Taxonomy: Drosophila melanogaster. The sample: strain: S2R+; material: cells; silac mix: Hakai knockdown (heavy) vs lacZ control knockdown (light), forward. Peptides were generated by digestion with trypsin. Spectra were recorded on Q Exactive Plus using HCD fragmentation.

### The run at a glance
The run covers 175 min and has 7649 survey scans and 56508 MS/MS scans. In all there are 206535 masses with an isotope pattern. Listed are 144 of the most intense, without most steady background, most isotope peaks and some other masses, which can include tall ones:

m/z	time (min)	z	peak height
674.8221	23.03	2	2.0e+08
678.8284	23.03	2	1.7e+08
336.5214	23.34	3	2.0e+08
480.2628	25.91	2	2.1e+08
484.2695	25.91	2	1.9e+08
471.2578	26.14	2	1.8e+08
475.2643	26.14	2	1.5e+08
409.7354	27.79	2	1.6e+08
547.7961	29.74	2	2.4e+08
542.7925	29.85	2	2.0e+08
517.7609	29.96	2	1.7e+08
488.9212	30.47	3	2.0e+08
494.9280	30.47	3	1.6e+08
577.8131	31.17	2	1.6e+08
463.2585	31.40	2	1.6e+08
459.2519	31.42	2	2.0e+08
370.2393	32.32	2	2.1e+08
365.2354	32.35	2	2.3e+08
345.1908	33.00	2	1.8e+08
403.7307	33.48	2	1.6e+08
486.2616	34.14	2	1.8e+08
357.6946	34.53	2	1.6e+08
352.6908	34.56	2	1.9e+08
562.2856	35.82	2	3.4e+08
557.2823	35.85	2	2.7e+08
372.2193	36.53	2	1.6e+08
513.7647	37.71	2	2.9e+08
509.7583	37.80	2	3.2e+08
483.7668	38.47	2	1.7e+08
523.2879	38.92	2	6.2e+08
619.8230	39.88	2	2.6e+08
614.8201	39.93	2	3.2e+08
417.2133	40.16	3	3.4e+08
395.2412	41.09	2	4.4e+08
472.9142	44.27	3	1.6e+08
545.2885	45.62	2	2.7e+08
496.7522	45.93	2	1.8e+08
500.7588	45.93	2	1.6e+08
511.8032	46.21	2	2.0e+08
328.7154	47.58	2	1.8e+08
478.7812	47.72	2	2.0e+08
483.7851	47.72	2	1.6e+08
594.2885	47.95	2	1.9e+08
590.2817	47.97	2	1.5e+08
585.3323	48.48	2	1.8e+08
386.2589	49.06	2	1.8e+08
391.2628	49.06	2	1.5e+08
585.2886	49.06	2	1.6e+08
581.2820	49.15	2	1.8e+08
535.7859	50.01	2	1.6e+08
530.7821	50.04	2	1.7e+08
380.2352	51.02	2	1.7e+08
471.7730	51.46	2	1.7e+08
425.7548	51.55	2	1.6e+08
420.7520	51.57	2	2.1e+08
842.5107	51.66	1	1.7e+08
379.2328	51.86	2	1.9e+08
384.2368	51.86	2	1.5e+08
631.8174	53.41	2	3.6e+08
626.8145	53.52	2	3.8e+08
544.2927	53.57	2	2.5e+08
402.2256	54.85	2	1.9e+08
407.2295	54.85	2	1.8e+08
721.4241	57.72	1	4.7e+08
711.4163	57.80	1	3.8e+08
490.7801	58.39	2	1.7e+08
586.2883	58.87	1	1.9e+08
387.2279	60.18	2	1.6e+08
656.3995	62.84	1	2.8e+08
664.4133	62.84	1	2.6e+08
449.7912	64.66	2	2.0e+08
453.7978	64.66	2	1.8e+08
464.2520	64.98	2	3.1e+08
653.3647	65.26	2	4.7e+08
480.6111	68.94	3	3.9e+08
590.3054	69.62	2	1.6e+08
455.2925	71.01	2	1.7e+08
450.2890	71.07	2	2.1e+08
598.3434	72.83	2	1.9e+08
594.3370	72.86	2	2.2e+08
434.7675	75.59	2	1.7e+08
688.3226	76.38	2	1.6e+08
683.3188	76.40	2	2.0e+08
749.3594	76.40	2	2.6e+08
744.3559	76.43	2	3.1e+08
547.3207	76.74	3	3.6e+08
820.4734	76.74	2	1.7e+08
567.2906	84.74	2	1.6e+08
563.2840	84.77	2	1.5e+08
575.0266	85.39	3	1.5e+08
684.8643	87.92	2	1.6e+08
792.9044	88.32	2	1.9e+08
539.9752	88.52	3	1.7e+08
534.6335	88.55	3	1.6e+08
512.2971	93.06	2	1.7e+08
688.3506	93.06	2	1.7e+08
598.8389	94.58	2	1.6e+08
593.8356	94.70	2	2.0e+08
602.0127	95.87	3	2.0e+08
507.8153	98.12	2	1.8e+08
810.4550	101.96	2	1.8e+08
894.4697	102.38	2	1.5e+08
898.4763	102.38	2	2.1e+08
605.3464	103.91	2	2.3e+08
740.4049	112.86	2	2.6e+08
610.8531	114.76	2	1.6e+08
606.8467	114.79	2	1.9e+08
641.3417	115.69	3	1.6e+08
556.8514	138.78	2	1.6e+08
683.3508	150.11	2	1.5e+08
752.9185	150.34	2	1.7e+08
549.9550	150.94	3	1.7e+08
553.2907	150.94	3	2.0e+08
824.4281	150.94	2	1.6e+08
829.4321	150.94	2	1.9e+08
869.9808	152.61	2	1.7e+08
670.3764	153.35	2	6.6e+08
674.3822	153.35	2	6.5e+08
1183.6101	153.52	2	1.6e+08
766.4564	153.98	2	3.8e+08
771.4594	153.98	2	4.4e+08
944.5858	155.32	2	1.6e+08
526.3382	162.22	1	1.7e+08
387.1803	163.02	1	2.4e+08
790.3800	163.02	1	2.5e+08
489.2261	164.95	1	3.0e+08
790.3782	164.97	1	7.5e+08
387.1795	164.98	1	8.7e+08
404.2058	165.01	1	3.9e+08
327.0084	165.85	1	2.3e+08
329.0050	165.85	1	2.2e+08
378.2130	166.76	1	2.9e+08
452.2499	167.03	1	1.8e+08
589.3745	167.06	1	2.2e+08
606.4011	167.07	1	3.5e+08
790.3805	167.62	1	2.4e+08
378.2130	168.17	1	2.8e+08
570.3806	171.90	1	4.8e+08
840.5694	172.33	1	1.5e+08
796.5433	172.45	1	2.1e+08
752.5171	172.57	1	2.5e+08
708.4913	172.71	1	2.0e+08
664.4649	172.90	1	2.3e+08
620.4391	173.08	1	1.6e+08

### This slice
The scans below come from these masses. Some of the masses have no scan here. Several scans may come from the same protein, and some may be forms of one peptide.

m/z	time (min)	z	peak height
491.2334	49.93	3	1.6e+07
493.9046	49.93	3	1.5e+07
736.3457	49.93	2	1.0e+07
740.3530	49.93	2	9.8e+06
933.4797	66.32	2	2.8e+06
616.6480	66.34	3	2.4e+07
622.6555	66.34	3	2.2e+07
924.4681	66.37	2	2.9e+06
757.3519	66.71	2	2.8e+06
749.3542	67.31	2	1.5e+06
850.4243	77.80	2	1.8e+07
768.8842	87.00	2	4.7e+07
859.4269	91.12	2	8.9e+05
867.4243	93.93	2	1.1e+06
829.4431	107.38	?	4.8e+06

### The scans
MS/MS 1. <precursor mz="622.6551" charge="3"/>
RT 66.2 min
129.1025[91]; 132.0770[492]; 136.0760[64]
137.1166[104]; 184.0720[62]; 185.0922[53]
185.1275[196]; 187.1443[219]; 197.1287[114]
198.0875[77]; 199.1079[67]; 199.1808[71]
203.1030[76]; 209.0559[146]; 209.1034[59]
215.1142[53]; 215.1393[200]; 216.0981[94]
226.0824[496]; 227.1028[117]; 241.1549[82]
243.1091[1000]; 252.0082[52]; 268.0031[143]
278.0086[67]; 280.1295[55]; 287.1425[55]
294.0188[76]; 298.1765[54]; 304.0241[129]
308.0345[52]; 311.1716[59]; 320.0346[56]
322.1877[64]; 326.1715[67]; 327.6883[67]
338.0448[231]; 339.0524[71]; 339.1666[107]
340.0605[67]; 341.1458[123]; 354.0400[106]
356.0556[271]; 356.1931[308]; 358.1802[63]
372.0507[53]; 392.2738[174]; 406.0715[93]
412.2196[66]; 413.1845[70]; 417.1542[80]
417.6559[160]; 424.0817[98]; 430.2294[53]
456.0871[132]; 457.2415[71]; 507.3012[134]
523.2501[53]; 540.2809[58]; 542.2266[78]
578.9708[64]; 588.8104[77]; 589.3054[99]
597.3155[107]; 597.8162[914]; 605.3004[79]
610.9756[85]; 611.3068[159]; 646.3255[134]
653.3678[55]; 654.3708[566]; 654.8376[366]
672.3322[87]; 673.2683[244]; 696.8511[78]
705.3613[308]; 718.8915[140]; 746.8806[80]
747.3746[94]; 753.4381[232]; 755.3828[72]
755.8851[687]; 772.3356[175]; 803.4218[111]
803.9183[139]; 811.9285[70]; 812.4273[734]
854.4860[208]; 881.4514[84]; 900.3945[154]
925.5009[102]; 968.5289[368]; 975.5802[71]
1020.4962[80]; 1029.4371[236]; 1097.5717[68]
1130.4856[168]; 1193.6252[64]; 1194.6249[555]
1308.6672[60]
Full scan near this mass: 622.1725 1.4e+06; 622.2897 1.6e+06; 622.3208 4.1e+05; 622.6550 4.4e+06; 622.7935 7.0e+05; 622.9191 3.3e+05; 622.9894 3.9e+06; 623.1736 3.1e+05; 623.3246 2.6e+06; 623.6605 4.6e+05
Ion assignments: y1 +R(+10) (185.1275), y3 +AK(+8) (392.2738), y4 +D (507.3012), y5 +F (654.3708), y5²⁺ (327.6883), y6 +V (753.4381), y7 +T (854.4860), y8 +N (968.5289), y9 +E (1097.5717), y10 +P (1194.6249), y10²⁺ (597.8162), y11 +N (1308.6672), y11²⁺ (654.8376), y12²⁺ +T (705.3613), y13²⁺ +T (755.8851), y14²⁺ +L (812.4273), b2 +NQ (243.1091), b3 +L (356.1931), b4 +T (457.2415), b6 +TN (672.3322), y10-H2O²⁺ (588.8104), y10-NH3²⁺ (589.3054), y11-NH3²⁺ (646.3255), y12-NH3²⁺ (696.8511), y13-H2O²⁺ (746.8806), y13-NH3²⁺ (747.3746), y14-H2O²⁺ (803.4218), y14-NH3²⁺ (803.9183), b2-NH3 (226.0824), b3-NH3 (339.1666), b5-H2O (540.2809), a2 (215.1142), internal-TT-H2O (185.0922), internal-LT-CO (187.1443), internal-LT-H2O (197.1287), internal-TN-H2O (198.0875), internal-PE-CO (199.1079), internal-TT (203.1030), internal-LT (215.1393), internal-TN (216.0981), internal-PE (227.1028), internal-NPE (341.1458), internal-LTTN (430.2294)
What it could be:
#1 NQLTTNPENTVFDAK(+8)R(+10) | 99%
From: Endoplasmic reticulum chaperone BiP (Hsc70-3, P29844)

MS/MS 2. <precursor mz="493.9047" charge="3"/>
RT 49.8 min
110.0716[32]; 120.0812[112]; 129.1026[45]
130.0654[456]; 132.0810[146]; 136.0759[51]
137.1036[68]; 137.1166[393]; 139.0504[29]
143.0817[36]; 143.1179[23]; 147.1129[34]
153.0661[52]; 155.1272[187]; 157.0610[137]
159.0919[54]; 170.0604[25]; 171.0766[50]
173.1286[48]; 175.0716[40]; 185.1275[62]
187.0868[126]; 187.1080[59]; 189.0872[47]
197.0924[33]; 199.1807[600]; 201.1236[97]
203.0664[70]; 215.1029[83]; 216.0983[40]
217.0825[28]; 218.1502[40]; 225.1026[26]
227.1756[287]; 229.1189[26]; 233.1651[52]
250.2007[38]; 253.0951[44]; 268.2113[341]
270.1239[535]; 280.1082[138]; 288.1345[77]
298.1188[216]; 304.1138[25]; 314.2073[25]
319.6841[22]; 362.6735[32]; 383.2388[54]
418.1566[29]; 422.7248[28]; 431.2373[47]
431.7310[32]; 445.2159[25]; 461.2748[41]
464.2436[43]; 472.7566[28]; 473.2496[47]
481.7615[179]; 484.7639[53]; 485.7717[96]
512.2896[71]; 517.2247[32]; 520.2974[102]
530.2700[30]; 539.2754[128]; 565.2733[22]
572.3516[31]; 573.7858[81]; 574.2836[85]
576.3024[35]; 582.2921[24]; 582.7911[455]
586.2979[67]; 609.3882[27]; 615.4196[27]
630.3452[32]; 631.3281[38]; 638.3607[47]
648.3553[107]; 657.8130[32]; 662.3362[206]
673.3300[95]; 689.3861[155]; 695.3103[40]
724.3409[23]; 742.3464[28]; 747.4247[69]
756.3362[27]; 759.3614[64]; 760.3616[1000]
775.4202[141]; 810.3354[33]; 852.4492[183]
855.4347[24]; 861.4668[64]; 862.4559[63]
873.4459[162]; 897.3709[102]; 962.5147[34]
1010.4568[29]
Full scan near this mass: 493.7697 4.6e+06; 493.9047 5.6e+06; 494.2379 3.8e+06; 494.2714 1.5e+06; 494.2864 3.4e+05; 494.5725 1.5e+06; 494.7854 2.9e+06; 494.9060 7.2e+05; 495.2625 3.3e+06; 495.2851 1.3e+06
Ion assignments: y1 +K(+8) (155.1272), y2 +I (268.2113), y3 +D (383.2388), y4 +H (520.2974), y5 +Q (648.3553), y6 +V (747.4247), y7 +N (861.4668), y7²⁺ (431.2373), y8 +T (962.5147), y8²⁺ (481.7615), y9²⁺ +D (539.2754), y10²⁺ +S (582.7911), y1-H2O (137.1166), y2-H2O (250.2007), y5-H2O (630.3452), y5-NH3 (631.3281), y7-NH3²⁺ (422.7248), y8-H2O²⁺ (472.7566), y8-NH3²⁺ (473.2496), y9-H2O²⁺ (530.2700), y10-H2O²⁺ (573.7858), y10-NH3²⁺ (574.2836), b2-H2O (298.1188), a2 (288.1345), internal-SDT (304.1138), internal-SDTN (418.1566), imm. H (110.0716), imm. W (159.0919)
What it could be:
#1 EWSDTNVQHDIK(+8) | 99%
From: Endoplasmic reticulum chaperone BiP (Hsc70-3, P29844)

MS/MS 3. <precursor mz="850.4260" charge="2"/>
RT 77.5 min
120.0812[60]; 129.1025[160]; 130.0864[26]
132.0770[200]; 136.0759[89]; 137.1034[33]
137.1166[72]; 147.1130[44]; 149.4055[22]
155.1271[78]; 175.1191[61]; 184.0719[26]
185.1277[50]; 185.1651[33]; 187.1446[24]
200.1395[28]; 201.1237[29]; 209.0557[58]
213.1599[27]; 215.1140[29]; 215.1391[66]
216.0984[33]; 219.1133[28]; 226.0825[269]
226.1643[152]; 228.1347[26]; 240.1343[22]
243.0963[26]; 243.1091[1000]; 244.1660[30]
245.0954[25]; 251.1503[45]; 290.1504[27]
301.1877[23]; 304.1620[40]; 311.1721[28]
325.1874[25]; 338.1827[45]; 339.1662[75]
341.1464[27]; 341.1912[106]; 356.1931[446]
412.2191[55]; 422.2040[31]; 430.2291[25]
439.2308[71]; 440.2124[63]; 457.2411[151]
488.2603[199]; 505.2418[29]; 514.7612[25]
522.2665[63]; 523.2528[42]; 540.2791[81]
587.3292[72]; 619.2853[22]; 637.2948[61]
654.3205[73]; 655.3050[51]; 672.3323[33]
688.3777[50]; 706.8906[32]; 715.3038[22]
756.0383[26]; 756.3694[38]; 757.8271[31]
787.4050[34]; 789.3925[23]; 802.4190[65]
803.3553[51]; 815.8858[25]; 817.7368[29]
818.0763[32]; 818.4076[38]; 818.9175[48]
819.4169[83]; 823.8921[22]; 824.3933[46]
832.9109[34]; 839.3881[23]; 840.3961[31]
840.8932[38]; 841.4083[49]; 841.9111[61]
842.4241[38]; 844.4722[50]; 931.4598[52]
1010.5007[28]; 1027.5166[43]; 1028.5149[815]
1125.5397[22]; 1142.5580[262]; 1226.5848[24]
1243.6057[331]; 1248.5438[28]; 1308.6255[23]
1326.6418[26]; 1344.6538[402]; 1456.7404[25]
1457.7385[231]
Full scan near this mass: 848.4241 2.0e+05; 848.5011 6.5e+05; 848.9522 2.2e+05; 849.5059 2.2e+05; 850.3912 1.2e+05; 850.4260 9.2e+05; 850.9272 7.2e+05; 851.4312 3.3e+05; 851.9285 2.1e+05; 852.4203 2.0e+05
Against scan 1, the neutral mass is about 166.11 Da lighter. Shared peaks include scan 1's b2, b3, b4 and b6. Moved by the same mass: that scan's y3 to 226.1643 (y2 here), y4 to 341.1912 (y3 here), y5 to 488.2603 (y4 here), y6 to 587.3292 (y5 here), y7 to 688.3777 (y6 here).
Ion assignments: y1 +K(+8) (155.1271), y2 +A (226.1643), y3 +D (341.1912), y4 +F (488.2603), y5 +V (587.3292), y6 +T (688.3777), y7 +N (802.4190), y8 +E (931.4598), y9 +P (1028.5149), y9²⁺ (514.7612), y10 +N (1142.5580), y11 +T (1243.6057), y12 +T (1344.6538), y13 +L (1457.7385), b2 +NQ (243.1091), b3 +L (356.1931), b4 +T (457.2411), b6 +TN (672.3323), y1-H2O (137.1166), y9-H2O (1010.5007), y10-NH3 (1125.5397), y11-NH3 (1226.5848), y12-H2O (1326.6418), b2-NH3 (226.0825), b3-H2O (338.1827), b3-NH3 (339.1662), b4-H2O (439.2308), b4-NH3 (440.2124), b5-H2O (540.2791), b6-H2O (654.3205), b6-NH3 (655.3050), a2 (215.1140), p-NH3²⁺ (841.9111), internal-LT-CO (187.1446), internal-TV (201.1237), internal-LT (215.1391), internal-TN (216.0984), internal-NPE (341.1464), internal-LTTN (430.2291), imm. F (120.0812)
What it could be:
#1 NQLTTNPENTVFDAK(+8) | 99%
From: Endoplasmic reticulum chaperone BiP (Hsc70-3, P29844)

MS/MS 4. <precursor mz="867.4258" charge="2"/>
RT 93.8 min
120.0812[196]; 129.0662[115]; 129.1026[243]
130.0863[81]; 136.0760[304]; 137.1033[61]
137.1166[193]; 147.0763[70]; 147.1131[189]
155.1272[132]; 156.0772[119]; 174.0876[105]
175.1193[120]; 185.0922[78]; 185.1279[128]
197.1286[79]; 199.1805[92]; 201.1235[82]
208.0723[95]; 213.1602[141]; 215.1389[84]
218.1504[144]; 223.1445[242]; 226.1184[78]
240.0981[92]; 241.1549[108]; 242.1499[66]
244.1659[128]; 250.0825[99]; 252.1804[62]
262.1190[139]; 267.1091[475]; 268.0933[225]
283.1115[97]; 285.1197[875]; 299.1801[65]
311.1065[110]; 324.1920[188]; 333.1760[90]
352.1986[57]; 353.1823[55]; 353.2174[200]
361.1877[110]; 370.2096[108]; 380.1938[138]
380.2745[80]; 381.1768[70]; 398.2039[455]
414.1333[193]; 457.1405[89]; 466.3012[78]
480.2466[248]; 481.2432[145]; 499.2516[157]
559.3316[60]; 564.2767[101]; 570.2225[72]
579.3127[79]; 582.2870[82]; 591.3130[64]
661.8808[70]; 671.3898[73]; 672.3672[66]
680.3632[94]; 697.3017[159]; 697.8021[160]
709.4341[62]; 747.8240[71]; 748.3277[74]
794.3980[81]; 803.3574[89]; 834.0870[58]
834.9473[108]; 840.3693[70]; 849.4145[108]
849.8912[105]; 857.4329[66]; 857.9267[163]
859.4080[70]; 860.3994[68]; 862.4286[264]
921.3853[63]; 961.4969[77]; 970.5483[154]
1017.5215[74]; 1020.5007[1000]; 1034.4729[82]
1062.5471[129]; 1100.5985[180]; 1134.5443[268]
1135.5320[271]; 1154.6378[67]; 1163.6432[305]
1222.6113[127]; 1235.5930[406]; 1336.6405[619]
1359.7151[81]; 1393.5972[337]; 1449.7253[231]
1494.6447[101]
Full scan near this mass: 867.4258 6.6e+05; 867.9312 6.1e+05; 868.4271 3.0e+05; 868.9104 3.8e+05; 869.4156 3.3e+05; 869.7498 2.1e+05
Ion assignments: y1 +K (147.1131), y2 +A (218.1504), y3 +D (333.1760), y4 +F (480.2466), y5 +V (579.3127), y6 +T (680.3632), y7 +N (794.3980), y9 +PE (1020.5007), y10 +N (1134.5443), y11 +T (1235.5930), y12 +T (1336.6405), y13 +L (1449.7253), b2 +(ac)-NQ (285.1197), b3 +L (398.2039), b4 +T (499.2516), y1-H2O (129.1026), y1-NH3 (130.0863), y2-NH3 (201.1235), b2-H2O (267.1091), b2-NH3 (268.0933), b3-H2O (380.1938), b3-NH3 (381.1768), b4-H2O (481.2432), b5-H2O (582.2870), a1 (129.0662), a3 (370.2096), internal-LT-H2O (197.1286), internal-LT (215.1389), internal-QL (242.1499), imm. F (120.0812)
What it could be:
#1 (ac)-NQLTTNPENTVFDAK | 60%
From: Endoplasmic reticulum chaperone BiP (Hsc70-3, P29844), if the peptide is right

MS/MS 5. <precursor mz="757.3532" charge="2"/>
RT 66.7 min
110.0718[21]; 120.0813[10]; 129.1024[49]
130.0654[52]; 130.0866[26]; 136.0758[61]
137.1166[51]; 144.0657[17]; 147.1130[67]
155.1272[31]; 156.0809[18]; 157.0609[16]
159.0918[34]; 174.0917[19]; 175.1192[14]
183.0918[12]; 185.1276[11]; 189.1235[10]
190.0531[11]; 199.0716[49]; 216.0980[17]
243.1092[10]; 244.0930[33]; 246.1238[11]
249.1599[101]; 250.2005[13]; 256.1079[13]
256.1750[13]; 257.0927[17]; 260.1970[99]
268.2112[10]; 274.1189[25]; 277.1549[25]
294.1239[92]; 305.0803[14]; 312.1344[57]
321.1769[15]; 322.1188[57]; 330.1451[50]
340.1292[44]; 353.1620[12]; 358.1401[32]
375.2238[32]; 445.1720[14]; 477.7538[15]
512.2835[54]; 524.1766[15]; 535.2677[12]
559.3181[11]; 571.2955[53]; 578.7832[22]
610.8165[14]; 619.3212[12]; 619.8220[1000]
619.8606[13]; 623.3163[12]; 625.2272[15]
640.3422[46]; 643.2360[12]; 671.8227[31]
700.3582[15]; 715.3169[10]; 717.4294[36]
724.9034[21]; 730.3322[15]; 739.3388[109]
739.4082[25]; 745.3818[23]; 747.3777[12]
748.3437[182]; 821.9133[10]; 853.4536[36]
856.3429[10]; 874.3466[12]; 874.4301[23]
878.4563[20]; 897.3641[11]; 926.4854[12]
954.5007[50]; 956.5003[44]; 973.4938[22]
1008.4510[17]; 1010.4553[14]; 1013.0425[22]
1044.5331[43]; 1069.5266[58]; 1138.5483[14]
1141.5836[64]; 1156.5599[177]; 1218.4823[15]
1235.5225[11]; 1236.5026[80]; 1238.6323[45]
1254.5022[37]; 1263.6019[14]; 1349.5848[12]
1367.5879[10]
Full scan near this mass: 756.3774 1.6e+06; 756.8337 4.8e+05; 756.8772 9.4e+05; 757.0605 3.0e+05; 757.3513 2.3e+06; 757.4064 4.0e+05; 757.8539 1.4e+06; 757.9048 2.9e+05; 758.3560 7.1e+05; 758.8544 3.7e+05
Ion assignments: y1 +K (147.1130), y2 +I (260.1970), y3 +D (375.2238), y4 +H (512.2835), y5 +Q (640.3422), y6 +V (739.4082), y7 +N (853.4536), y8 +T (954.5007), y8²⁺ (477.7538), y9 +D (1069.5266), y9²⁺ (535.2677), y10 +S (1156.5599), y10²⁺ (578.7832), y11²⁺ +W (671.8227), b2 +(ac)-EW (358.1401), b3 +S (445.1720), b10 (1254.5022), b11 +I (1367.5879), y1-H2O (129.1024), y1-NH3 (130.0866), y5-NH3 (623.3163), y10-H2O (1138.5483), b2-H2O (340.1292), b5-H2O (643.2360), b7-H2O (856.3429), b10-H2O (1236.5026), b11-H2O (1349.5848), a1 (144.0657), a2 (330.1451), p-H2O²⁺ (748.3437), imm. H (110.0718), imm. W (159.0918)
What it could be:
#1 (ac)-EWSDTNVQHDIK | 80%
From: Endoplasmic reticulum chaperone BiP (Hsc70-3, P29844), if the peptide is right

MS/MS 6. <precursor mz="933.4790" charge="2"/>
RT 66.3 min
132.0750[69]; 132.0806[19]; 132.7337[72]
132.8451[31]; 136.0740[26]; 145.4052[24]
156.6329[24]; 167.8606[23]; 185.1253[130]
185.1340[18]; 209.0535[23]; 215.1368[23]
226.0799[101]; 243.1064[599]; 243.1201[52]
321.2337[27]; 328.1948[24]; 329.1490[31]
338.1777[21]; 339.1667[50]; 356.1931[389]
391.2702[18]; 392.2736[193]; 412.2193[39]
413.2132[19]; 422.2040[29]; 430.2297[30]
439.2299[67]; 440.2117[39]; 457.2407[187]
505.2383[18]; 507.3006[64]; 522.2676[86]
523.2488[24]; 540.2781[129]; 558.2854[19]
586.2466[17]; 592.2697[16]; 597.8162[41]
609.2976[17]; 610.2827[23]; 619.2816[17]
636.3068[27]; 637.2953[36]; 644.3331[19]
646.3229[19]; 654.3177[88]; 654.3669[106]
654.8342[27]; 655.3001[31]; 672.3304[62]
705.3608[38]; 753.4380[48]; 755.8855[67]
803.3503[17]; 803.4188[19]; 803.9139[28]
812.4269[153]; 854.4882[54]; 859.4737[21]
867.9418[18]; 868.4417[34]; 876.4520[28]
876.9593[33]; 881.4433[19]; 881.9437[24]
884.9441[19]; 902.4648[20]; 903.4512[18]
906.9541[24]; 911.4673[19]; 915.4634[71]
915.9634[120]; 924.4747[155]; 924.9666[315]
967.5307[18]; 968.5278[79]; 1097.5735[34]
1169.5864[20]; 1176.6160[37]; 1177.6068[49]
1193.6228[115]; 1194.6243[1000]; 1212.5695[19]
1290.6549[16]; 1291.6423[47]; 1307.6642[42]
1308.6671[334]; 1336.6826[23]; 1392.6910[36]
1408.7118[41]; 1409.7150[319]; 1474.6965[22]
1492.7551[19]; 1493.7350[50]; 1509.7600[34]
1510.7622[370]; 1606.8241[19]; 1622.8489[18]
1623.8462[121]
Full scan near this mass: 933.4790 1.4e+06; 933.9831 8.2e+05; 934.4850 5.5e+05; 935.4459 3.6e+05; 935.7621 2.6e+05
The same neutral mass as scan 1, in a different charge state and at about the same time. The peaks in common include scan 1's y9, y10, y10²⁺, y11, y11²⁺, y12²⁺, y13²⁺ and y14²⁺.
Ion assignments: y1 +R(+10) (185.1253), y2 +K(+8) (321.2337), y3 +A (392.2736), y4 +D (507.3006), y5 +F (654.3669), y6 +V (753.4380), y7 +T (854.4882), y8 +N (968.5278), y9 +E (1097.5735), y10 +P (1194.6243), y10²⁺ (597.8162), y11 +N (1308.6671), y11²⁺ (654.8342), y12 +T (1409.7150), y12²⁺ (705.3608), y13 +T (1510.7622), y13²⁺ (755.8855), y14 +L (1623.8462), y14²⁺ (812.4269), y15²⁺ +Q (876.4520), b2 +NQ (243.1064), b3 +L (356.1931), b4 +T (457.2407), b5 +T (558.2854), b6 +N (672.3304), y10-H2O (1176.6160), y10-NH3 (1177.6068), y11-H2O (1290.6549), y11-NH3 (1291.6423), y11-NH3²⁺ (646.3229), y12-NH3 (1392.6910), y13-H2O (1492.7551), y13-NH3 (1493.7350), y14-NH3 (1606.8241), y14-H2O²⁺ (803.4188), y14-NH3²⁺ (803.9139), y15-NH3²⁺ (867.9418), b2-NH3 (226.0799), b3-NH3 (339.1667), b4-H2O (439.2299), b4-NH3 (440.2117), b5-H2O (540.2781), b6-H2O (654.3177), b6-NH3 (655.3001), a3 (328.1948), a6 (644.3331), p-H2O²⁺ (924.4747), p-NH3²⁺ (924.9666), internal-LT (215.1368), internal-LTTN (430.2297), y15-NH3²⁺ M+1 (868.4417), y15²⁺ M+1 (876.9593)
What it could be:
#1 NQLTTNPENTVFDAK(+8)R(+10) | 99%
From: Endoplasmic reticulum chaperone BiP (Hsc70-3, P29844)

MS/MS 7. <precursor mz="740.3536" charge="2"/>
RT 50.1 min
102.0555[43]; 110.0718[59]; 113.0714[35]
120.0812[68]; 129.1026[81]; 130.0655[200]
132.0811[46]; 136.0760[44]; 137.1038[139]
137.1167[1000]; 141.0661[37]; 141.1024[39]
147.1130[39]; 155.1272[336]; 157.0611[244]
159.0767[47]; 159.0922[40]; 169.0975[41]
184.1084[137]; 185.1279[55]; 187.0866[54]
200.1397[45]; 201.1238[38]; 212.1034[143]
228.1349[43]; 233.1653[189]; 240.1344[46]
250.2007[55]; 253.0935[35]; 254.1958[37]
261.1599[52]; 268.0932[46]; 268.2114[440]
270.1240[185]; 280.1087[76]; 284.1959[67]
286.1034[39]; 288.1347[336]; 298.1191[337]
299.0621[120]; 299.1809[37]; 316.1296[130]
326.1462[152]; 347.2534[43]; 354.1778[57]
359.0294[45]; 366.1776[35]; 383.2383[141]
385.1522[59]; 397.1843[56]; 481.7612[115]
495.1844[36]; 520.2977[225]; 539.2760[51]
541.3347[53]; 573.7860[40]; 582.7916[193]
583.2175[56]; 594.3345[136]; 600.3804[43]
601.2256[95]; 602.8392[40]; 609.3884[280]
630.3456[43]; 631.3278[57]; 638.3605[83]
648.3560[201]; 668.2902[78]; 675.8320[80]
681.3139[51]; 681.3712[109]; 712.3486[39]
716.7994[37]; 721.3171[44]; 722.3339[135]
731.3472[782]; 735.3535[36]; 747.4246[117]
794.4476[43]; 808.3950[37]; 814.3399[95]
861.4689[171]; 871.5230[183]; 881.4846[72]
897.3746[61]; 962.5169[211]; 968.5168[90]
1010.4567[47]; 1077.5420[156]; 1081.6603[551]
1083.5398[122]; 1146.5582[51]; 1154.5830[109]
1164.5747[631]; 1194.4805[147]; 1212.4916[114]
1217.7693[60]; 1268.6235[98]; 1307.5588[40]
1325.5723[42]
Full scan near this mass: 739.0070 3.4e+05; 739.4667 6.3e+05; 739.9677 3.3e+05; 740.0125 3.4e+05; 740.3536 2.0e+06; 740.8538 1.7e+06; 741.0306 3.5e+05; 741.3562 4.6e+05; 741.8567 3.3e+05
Same neutral mass as scan 2, in a different charge state and at about the same time. Recurring here: that scan's y4, y5, y6, y7, y8, y8²⁺, y9²⁺ and y10²⁺.
Ion assignments: y1 +K(+8) (155.1272), y2 +I (268.2114), y3 +D (383.2383), y4 +H (520.2977), y5 +Q (648.3560), y6 +V (747.4246), y7 +N (861.4689), y8 +T (962.5169), y8²⁺ (481.7612), y9 +D (1077.5420), y9²⁺ (539.2760), y10 +S (1164.5747), y10²⁺ (582.7916), y11²⁺ +W (675.8320), b2 +EW (316.1296), b10 (1212.4916), b11 +I (1325.5723), y1-H2O (137.1167), y2-H2O (250.2007), y5-H2O (630.3456), y5-NH3 (631.3278), y10-H2O (1146.5582), y10-H2O²⁺ (573.7860), b2-H2O (298.1191), b3-H2O (385.1522), b5-H2O (601.2256), b7-H2O (814.3399), b10-H2O (1194.4805), b11-H2O (1307.5588), a1 (102.0555), a2 (288.1347), p-H2O²⁺ (731.3472), internal-VQ-CO (200.1397), internal-VQ (228.1349), internal-HD (253.0935), internal-HDI (366.1776), imm. H (110.0718), imm. W (159.0922)
What it could be:
#1 EWSDTNVQHDIK(+8) | 99%
From: Endoplasmic reticulum chaperone BiP (Hsc70-3, P29844)

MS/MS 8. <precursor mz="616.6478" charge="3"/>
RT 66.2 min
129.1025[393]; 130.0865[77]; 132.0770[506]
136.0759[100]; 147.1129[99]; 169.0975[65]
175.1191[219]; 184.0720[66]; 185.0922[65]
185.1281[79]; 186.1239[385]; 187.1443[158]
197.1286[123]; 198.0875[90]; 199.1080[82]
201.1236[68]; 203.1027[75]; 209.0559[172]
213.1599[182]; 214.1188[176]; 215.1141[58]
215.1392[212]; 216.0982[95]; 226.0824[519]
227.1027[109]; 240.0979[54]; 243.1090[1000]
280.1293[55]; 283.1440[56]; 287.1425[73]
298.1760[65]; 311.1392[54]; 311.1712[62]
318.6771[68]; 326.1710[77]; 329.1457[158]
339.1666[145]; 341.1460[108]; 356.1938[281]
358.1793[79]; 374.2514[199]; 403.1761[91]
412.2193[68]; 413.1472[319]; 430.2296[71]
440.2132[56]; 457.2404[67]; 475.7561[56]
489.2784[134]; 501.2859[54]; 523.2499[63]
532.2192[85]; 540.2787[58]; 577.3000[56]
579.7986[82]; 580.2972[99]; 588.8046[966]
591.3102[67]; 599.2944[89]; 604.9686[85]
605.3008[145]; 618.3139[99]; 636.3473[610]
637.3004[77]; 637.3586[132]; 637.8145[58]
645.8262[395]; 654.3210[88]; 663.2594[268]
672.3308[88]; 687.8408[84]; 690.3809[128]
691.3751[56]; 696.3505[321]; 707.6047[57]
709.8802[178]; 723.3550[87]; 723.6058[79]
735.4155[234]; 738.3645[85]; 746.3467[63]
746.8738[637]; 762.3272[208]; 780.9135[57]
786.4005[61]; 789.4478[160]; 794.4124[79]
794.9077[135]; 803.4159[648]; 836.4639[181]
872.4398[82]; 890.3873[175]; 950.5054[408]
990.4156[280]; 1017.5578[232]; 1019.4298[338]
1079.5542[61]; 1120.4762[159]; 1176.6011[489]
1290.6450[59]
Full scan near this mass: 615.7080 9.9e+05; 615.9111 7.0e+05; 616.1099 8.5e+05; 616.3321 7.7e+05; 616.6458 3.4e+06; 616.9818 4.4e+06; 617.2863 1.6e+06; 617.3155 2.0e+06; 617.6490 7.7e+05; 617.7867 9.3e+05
Against scan 6, this peptide measures about 18.02 Da lighter. Recurring here: scan 6's b2, b3, b4 and b6. Shifted by that mass: that scan's y3 to 374.2514, y4 to 489.2784, y5 to 636.3473, y6 to 735.4155, y7 to 836.4639.
Ion assignments: y1 +R (175.1191), y3 +AK (374.2514), y4 +D (489.2784), y5 +F (636.3473), y5²⁺ (318.6771), y6 +V (735.4155), y7 +T (836.4639), y8 +N (950.5054), y8²⁺ (475.7561), y9 +E (1079.5542), y9²⁺ (540.2787), y10 +P (1176.6011), y10²⁺ (588.8046), y11 +N (1290.6450), y11²⁺ (645.8262), y12²⁺ +T (696.3505), y13²⁺ +T (746.8738), y14²⁺ +L (803.4159), b2 +NQ (243.1090), b3 +L (356.1938), b4 +T (457.2404), b6 +TN (672.3308), y10-H2O²⁺ (579.7986), y10-NH3²⁺ (580.2972), y12-NH3²⁺ (687.8408), y13-NH3²⁺ (738.3645), y14-H2O²⁺ (794.4124), y14-NH3²⁺ (794.9077), b2-NH3 (226.0824), b3-NH3 (339.1666), b4-NH3 (440.2132), b6-H2O (654.3210), a2 (215.1141), internal-TT-H2O (185.0922), internal-LT-CO (187.1443), internal-LT-H2O (197.1286), internal-TN-H2O (198.0875), internal-PE-CO (199.1080), internal-TV (201.1236), internal-TT (203.1027), internal-LT (215.1392), internal-TN (216.0982), internal-PE (227.1027), internal-NPE (341.1460), internal-LTTN (430.2296)
What it could be:
#1 NQLTTNPENTVFDAKR | 99%
From: Endoplasmic reticulum chaperone BiP (Hsc70-3, P29844)

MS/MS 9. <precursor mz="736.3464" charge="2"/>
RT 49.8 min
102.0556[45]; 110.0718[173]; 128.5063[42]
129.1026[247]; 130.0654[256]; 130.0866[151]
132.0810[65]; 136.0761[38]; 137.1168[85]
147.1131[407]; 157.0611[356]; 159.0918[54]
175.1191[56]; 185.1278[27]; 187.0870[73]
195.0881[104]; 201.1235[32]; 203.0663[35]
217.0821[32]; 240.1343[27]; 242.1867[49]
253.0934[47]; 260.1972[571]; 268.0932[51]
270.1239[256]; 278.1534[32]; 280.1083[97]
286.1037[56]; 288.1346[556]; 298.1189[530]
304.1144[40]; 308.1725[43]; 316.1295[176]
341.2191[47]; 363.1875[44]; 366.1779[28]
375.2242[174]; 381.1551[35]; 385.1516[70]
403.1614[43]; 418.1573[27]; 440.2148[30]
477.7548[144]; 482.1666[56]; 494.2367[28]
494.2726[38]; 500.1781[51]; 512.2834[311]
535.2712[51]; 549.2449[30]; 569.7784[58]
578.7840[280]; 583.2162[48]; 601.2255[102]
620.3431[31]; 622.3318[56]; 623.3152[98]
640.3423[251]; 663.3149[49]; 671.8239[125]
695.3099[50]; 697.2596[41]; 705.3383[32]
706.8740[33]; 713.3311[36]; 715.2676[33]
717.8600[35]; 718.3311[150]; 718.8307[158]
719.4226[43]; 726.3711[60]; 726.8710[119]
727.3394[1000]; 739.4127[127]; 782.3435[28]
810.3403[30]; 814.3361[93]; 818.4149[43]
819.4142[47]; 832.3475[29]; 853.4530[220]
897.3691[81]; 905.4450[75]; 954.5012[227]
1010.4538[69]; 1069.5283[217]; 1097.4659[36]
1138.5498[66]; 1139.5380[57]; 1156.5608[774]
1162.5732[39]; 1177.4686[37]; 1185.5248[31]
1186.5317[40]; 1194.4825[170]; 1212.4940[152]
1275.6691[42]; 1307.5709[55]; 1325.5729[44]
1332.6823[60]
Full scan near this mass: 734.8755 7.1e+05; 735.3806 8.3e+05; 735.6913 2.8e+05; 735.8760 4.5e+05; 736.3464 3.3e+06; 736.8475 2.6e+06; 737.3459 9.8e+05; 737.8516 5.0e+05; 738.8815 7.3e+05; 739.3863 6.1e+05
Compared with scan 2, this peptide measures about 8.01 Da lighter. Shifted by that mass: that scan's y1 to 147.1131, y2 to 260.1972, y3 to 375.2242, y4 to 512.2834, y5 to 640.3423.
Ion assignments: y1 +K (147.1131), y2 +I (260.1972), y3 +D (375.2242), y4 +H (512.2834), y5 +Q (640.3423), y6 +V (739.4127), y7 +N (853.4530), y8 +T (954.5012), y8²⁺ (477.7548), y9 +D (1069.5283), y9²⁺ (535.2712), y10 +S (1156.5608), y10²⁺ (578.7840), y11²⁺ +W (671.8239), b2 +EW (316.1295), b3 +S (403.1614), b7 (832.3475), b9 +QH (1097.4659), b10 +D (1212.4940), b11 +I (1325.5729), y1-H2O (129.1026), y1-NH3 (130.0866), y2-H2O (242.1867), y4-H2O (494.2726), y5-H2O (622.3318), y5-NH3 (623.3152), y10-H2O (1138.5498), y10-NH3 (1139.5380), y10-H2O²⁺ (569.7784), y11-NH3²⁺ (663.3149), b2-H2O (298.1189), b3-H2O (385.1516), b4-H2O (500.1781), b5-H2O (601.2255), b6-H2O (715.2676), b7-H2O (814.3361), b10-H2O (1194.4825), b11-H2O (1307.5709), a1 (102.0556), a2 (288.1346), p-H2O²⁺ (727.3394), internal-SD (203.0663), internal-DT (217.0821), internal-HD (253.0934), internal-SDT-H2O (286.1037), internal-SDT (304.1144), internal-HDI (366.1779), internal-QHD (381.1551), internal-SDTN (418.1573), internal-QHDI (494.2367), imm. H (110.0718), imm. W (159.0918)
What it could be:
#1 EWSDTNVQHDIK | 99%
From: Endoplasmic reticulum chaperone BiP (Hsc70-3, P29844)

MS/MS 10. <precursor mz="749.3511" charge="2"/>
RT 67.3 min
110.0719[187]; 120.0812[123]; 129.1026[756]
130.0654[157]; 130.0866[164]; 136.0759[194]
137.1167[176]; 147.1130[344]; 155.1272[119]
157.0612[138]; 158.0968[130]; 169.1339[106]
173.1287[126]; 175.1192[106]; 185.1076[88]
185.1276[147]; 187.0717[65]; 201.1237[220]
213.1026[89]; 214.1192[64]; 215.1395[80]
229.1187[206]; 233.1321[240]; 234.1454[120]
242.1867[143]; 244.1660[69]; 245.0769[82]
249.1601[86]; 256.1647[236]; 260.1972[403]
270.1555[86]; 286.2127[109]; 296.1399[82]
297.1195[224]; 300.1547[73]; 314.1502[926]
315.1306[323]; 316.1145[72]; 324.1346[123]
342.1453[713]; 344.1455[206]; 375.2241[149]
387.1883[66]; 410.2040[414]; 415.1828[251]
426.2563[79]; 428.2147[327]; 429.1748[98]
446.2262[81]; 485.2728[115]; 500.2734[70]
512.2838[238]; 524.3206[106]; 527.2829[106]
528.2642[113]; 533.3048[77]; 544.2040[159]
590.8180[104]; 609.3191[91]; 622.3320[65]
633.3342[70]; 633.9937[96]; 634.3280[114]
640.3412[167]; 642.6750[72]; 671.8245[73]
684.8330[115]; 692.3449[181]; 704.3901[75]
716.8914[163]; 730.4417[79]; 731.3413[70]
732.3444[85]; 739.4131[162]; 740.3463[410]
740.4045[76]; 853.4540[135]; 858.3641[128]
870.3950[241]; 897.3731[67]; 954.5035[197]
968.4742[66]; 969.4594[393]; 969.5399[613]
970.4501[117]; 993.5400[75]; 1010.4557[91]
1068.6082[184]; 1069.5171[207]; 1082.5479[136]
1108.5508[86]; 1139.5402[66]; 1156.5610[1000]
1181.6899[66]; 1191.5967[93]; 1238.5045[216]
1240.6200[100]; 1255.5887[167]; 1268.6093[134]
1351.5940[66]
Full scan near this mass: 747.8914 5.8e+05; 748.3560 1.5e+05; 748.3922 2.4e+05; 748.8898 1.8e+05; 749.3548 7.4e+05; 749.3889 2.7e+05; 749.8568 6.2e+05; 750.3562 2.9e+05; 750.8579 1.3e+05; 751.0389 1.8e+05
Compared with scan 9, this peptide measures about 26.01 Da heavier. Shared peaks include scan 9's y3, y4, y5, y6, y7, y8, y10 and y11²⁺. Shifted by that mass: scan 9's b2 to 342.1453, b3 to 429.1748, b7 to 858.3641, b10 to 1238.5045, b11 to 1351.5940.
Ion assignments: y1 +K (147.1130), y2 +I (260.1972), y3 +D (375.2241), y4 +H (512.2838), y5 +Q (640.3412), y6 +V (739.4131), y7 +N (853.4540), y8 +T (954.5035), y10 +SD (1156.5610), y11²⁺ +W (671.8245), b2 +(+26)-EW (342.1453), b3 +S (429.1748), b4 +D (544.2040), b7 +TNV (858.3641), b10 +QHD (1238.5045), b11 +I (1351.5940), y1-H2O (129.1026), y1-NH3 (130.0866), y2-H2O (242.1867), y5-H2O (622.3320), y10-NH3 (1139.5402), b2-H2O (324.1346), a2 (314.1502), p-H2O²⁺ (740.3463), imm. H (110.0719)
What it could be:
#1 (+26)-EWSDTNVQHDIK | 85%
From: Endoplasmic reticulum chaperone BiP (Hsc70-3, P29844)

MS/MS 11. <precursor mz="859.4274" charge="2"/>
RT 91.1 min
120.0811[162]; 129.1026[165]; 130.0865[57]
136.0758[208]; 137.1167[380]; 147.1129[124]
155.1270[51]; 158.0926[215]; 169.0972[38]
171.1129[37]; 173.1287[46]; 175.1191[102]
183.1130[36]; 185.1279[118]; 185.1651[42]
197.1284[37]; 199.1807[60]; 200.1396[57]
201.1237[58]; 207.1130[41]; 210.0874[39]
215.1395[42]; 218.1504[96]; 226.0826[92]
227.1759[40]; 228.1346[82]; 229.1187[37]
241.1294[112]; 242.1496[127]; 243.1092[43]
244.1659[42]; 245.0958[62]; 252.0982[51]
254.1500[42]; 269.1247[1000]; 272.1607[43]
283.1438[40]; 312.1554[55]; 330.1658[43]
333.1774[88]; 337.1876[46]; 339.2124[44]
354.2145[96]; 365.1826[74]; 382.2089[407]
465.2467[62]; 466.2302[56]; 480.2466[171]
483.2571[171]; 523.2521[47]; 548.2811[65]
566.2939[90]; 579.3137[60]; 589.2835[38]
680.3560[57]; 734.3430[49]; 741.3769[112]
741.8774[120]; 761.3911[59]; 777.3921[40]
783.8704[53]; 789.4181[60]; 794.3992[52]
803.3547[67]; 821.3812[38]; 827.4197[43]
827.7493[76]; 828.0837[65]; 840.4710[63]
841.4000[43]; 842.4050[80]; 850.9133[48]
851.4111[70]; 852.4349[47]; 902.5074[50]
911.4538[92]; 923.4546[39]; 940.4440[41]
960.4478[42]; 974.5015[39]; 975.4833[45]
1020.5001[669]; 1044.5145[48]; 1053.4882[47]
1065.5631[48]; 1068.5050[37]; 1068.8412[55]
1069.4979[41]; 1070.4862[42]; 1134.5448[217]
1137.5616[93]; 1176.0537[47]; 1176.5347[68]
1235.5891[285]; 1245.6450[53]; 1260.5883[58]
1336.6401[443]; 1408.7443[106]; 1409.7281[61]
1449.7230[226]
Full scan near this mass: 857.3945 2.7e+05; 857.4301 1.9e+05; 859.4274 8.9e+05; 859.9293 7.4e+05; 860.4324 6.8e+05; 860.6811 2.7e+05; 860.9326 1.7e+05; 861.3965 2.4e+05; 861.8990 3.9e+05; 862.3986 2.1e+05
Ion assignments: y1 +K (147.1129), y2 +A (218.1504), y3 +D (333.1774), y4 +F (480.2466), y5 +V (579.3137), y6 +T (680.3560), y7 +N (794.3992), y8 +E (923.4546), y9 +P (1020.5001), y10 +N (1134.5448), y11 +T (1235.5891), y12 +T (1336.6401), y13 +L (1449.7230), b2 +(+26)-NQ (269.1247), b3 +L (382.2089), b4 +T (483.2571), y1-H2O (129.1026), y1-NH3 (130.0865), y2-H2O (200.1396), y2-NH3 (201.1237), b2-NH3 (252.0982), b3-NH3 (365.1826), b4-H2O (465.2467), b4-NH3 (466.2302), b5-H2O (566.2939), b7-H2O (777.3921), a2 (241.1294), a3 (354.2145), p-NH3²⁺ (850.9133), internal-LT-H2O (197.1284), internal-LT (215.1395), internal-QL (242.1496), imm. F (120.0811), p-NH3²⁺ M+1 (851.4111)
What it could be:
#1 (+26)-NQLTTNPENTVFDAK | 85%
From: Endoplasmic reticulum chaperone BiP (Hsc70-3, P29844)

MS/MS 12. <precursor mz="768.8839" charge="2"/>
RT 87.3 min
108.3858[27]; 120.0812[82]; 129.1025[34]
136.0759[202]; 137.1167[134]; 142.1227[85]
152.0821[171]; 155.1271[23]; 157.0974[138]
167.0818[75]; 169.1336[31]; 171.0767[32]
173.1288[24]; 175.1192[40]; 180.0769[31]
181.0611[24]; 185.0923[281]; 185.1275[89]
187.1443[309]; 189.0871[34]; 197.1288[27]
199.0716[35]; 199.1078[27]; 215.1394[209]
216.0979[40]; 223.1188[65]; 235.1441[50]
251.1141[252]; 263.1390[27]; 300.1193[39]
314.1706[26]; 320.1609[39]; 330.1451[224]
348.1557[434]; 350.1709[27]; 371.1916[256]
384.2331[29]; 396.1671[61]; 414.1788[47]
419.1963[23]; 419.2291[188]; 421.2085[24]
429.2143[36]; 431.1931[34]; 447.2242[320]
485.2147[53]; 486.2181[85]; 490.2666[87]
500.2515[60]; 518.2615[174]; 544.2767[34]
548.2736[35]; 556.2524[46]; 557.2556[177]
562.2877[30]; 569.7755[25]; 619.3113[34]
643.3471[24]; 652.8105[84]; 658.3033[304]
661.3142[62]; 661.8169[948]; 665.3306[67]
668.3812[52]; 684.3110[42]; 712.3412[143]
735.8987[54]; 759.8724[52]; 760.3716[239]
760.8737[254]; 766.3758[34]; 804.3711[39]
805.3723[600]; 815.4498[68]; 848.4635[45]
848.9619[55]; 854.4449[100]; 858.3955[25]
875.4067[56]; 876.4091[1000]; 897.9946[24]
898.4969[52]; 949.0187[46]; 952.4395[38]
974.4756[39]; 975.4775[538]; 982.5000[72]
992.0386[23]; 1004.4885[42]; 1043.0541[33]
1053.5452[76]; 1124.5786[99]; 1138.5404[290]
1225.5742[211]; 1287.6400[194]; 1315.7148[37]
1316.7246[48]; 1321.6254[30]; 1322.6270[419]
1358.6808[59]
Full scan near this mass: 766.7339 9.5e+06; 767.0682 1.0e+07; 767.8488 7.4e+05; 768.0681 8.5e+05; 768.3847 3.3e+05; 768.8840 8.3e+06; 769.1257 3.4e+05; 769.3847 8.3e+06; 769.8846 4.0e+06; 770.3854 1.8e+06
Ion assignments: y1 +R(+10) (185.1275), y2 +E (314.1706), y3 +G (371.1916), y4 +D (486.2181), y5 +A (557.2556), y6 +T (658.3033), y7 +F (805.3723), y8 +A (876.4091), y9 +V (975.4775), y10 +Y (1138.5404), y10²⁺ (569.7755), y11 +S (1225.5742), y12 +P (1322.6270), y12²⁺ (661.8169), y13²⁺ +T (712.3412), b2 +IT (215.1394), b5 +PSY (562.2877), y8-H2O (858.3955), y12-H2O²⁺ (652.8105), b2-H2O (197.1288), b5-H2O (544.2767), b6-H2O (643.3471), a2 (187.1443), p-H2O²⁺ (759.8724), p-NH3²⁺ (760.3716), internal-PS-CO (157.0974), internal-PS-H2O (167.0818), internal-PS (185.0923), internal-TP (199.1078), internal-YV-CO (235.1441), internal-YV (263.1390), internal-AFT (320.1609), internal-PSY-H2O (330.1451), internal-PSY (348.1557), internal-SYV (350.1709), internal-VAFT (419.2291), internal-SYVA (421.2085), internal-PSYV (447.2242), internal-PSYVA (518.2615), internal-PSYVAF (665.3306), imm. F (120.0812), imm. Y (136.0759), p-NH3²⁺ M+1 (760.8737)
What it could be:
#1 ITPSYVAFTADGER(+10) | 99%
From: Endoplasmic reticulum chaperone BiP (Hsc70-3, P29844)

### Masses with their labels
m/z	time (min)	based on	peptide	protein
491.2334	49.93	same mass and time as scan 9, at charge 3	EWSDTNVQHDIK	Hsc70-3
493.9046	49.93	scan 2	EWSDTNVQHDIK(+8)	Hsc70-3
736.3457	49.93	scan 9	EWSDTNVQHDIK	Hsc70-3
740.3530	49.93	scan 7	EWSDTNVQHDIK(+8)	Hsc70-3
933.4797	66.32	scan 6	NQLTTNPENTVFDAK(+8)R(+10)	Hsc70-3
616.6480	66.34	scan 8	NQLTTNPENTVFDAKR	Hsc70-3
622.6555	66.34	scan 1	NQLTTNPENTVFDAK(+8)R(+10)	Hsc70-3
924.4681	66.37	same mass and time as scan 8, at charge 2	NQLTTNPENTVFDAKR	Hsc70-3
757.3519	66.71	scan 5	(ac)-EWSDTNVQHDIK (uncertain)	Hsc70-3, if the peptide is right
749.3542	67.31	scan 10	(+26)-EWSDTNVQHDIK	Hsc70-3
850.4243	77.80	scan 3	NQLTTNPENTVFDAK(+8)	Hsc70-3
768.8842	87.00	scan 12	ITPSYVAFTADGER(+10)	Hsc70-3
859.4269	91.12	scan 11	(+26)-NQLTTNPENTVFDAK	Hsc70-3
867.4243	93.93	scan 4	(ac)-NQLTTNPENTVFDAK (uncertain)	Hsc70-3, if the peptide is right
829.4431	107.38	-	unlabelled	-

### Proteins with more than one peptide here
- Scans 1, 2, 3, 6, 7, 8, 9, 10, 11 and 12: 4 peptides of Endoplasmic reticulum chaperone BiP (Hsc70-3, P29844). These scans cover residues 62-75, 83-98 and 103-114 of its 656 residues. Scans 4 and 5 may belong here too.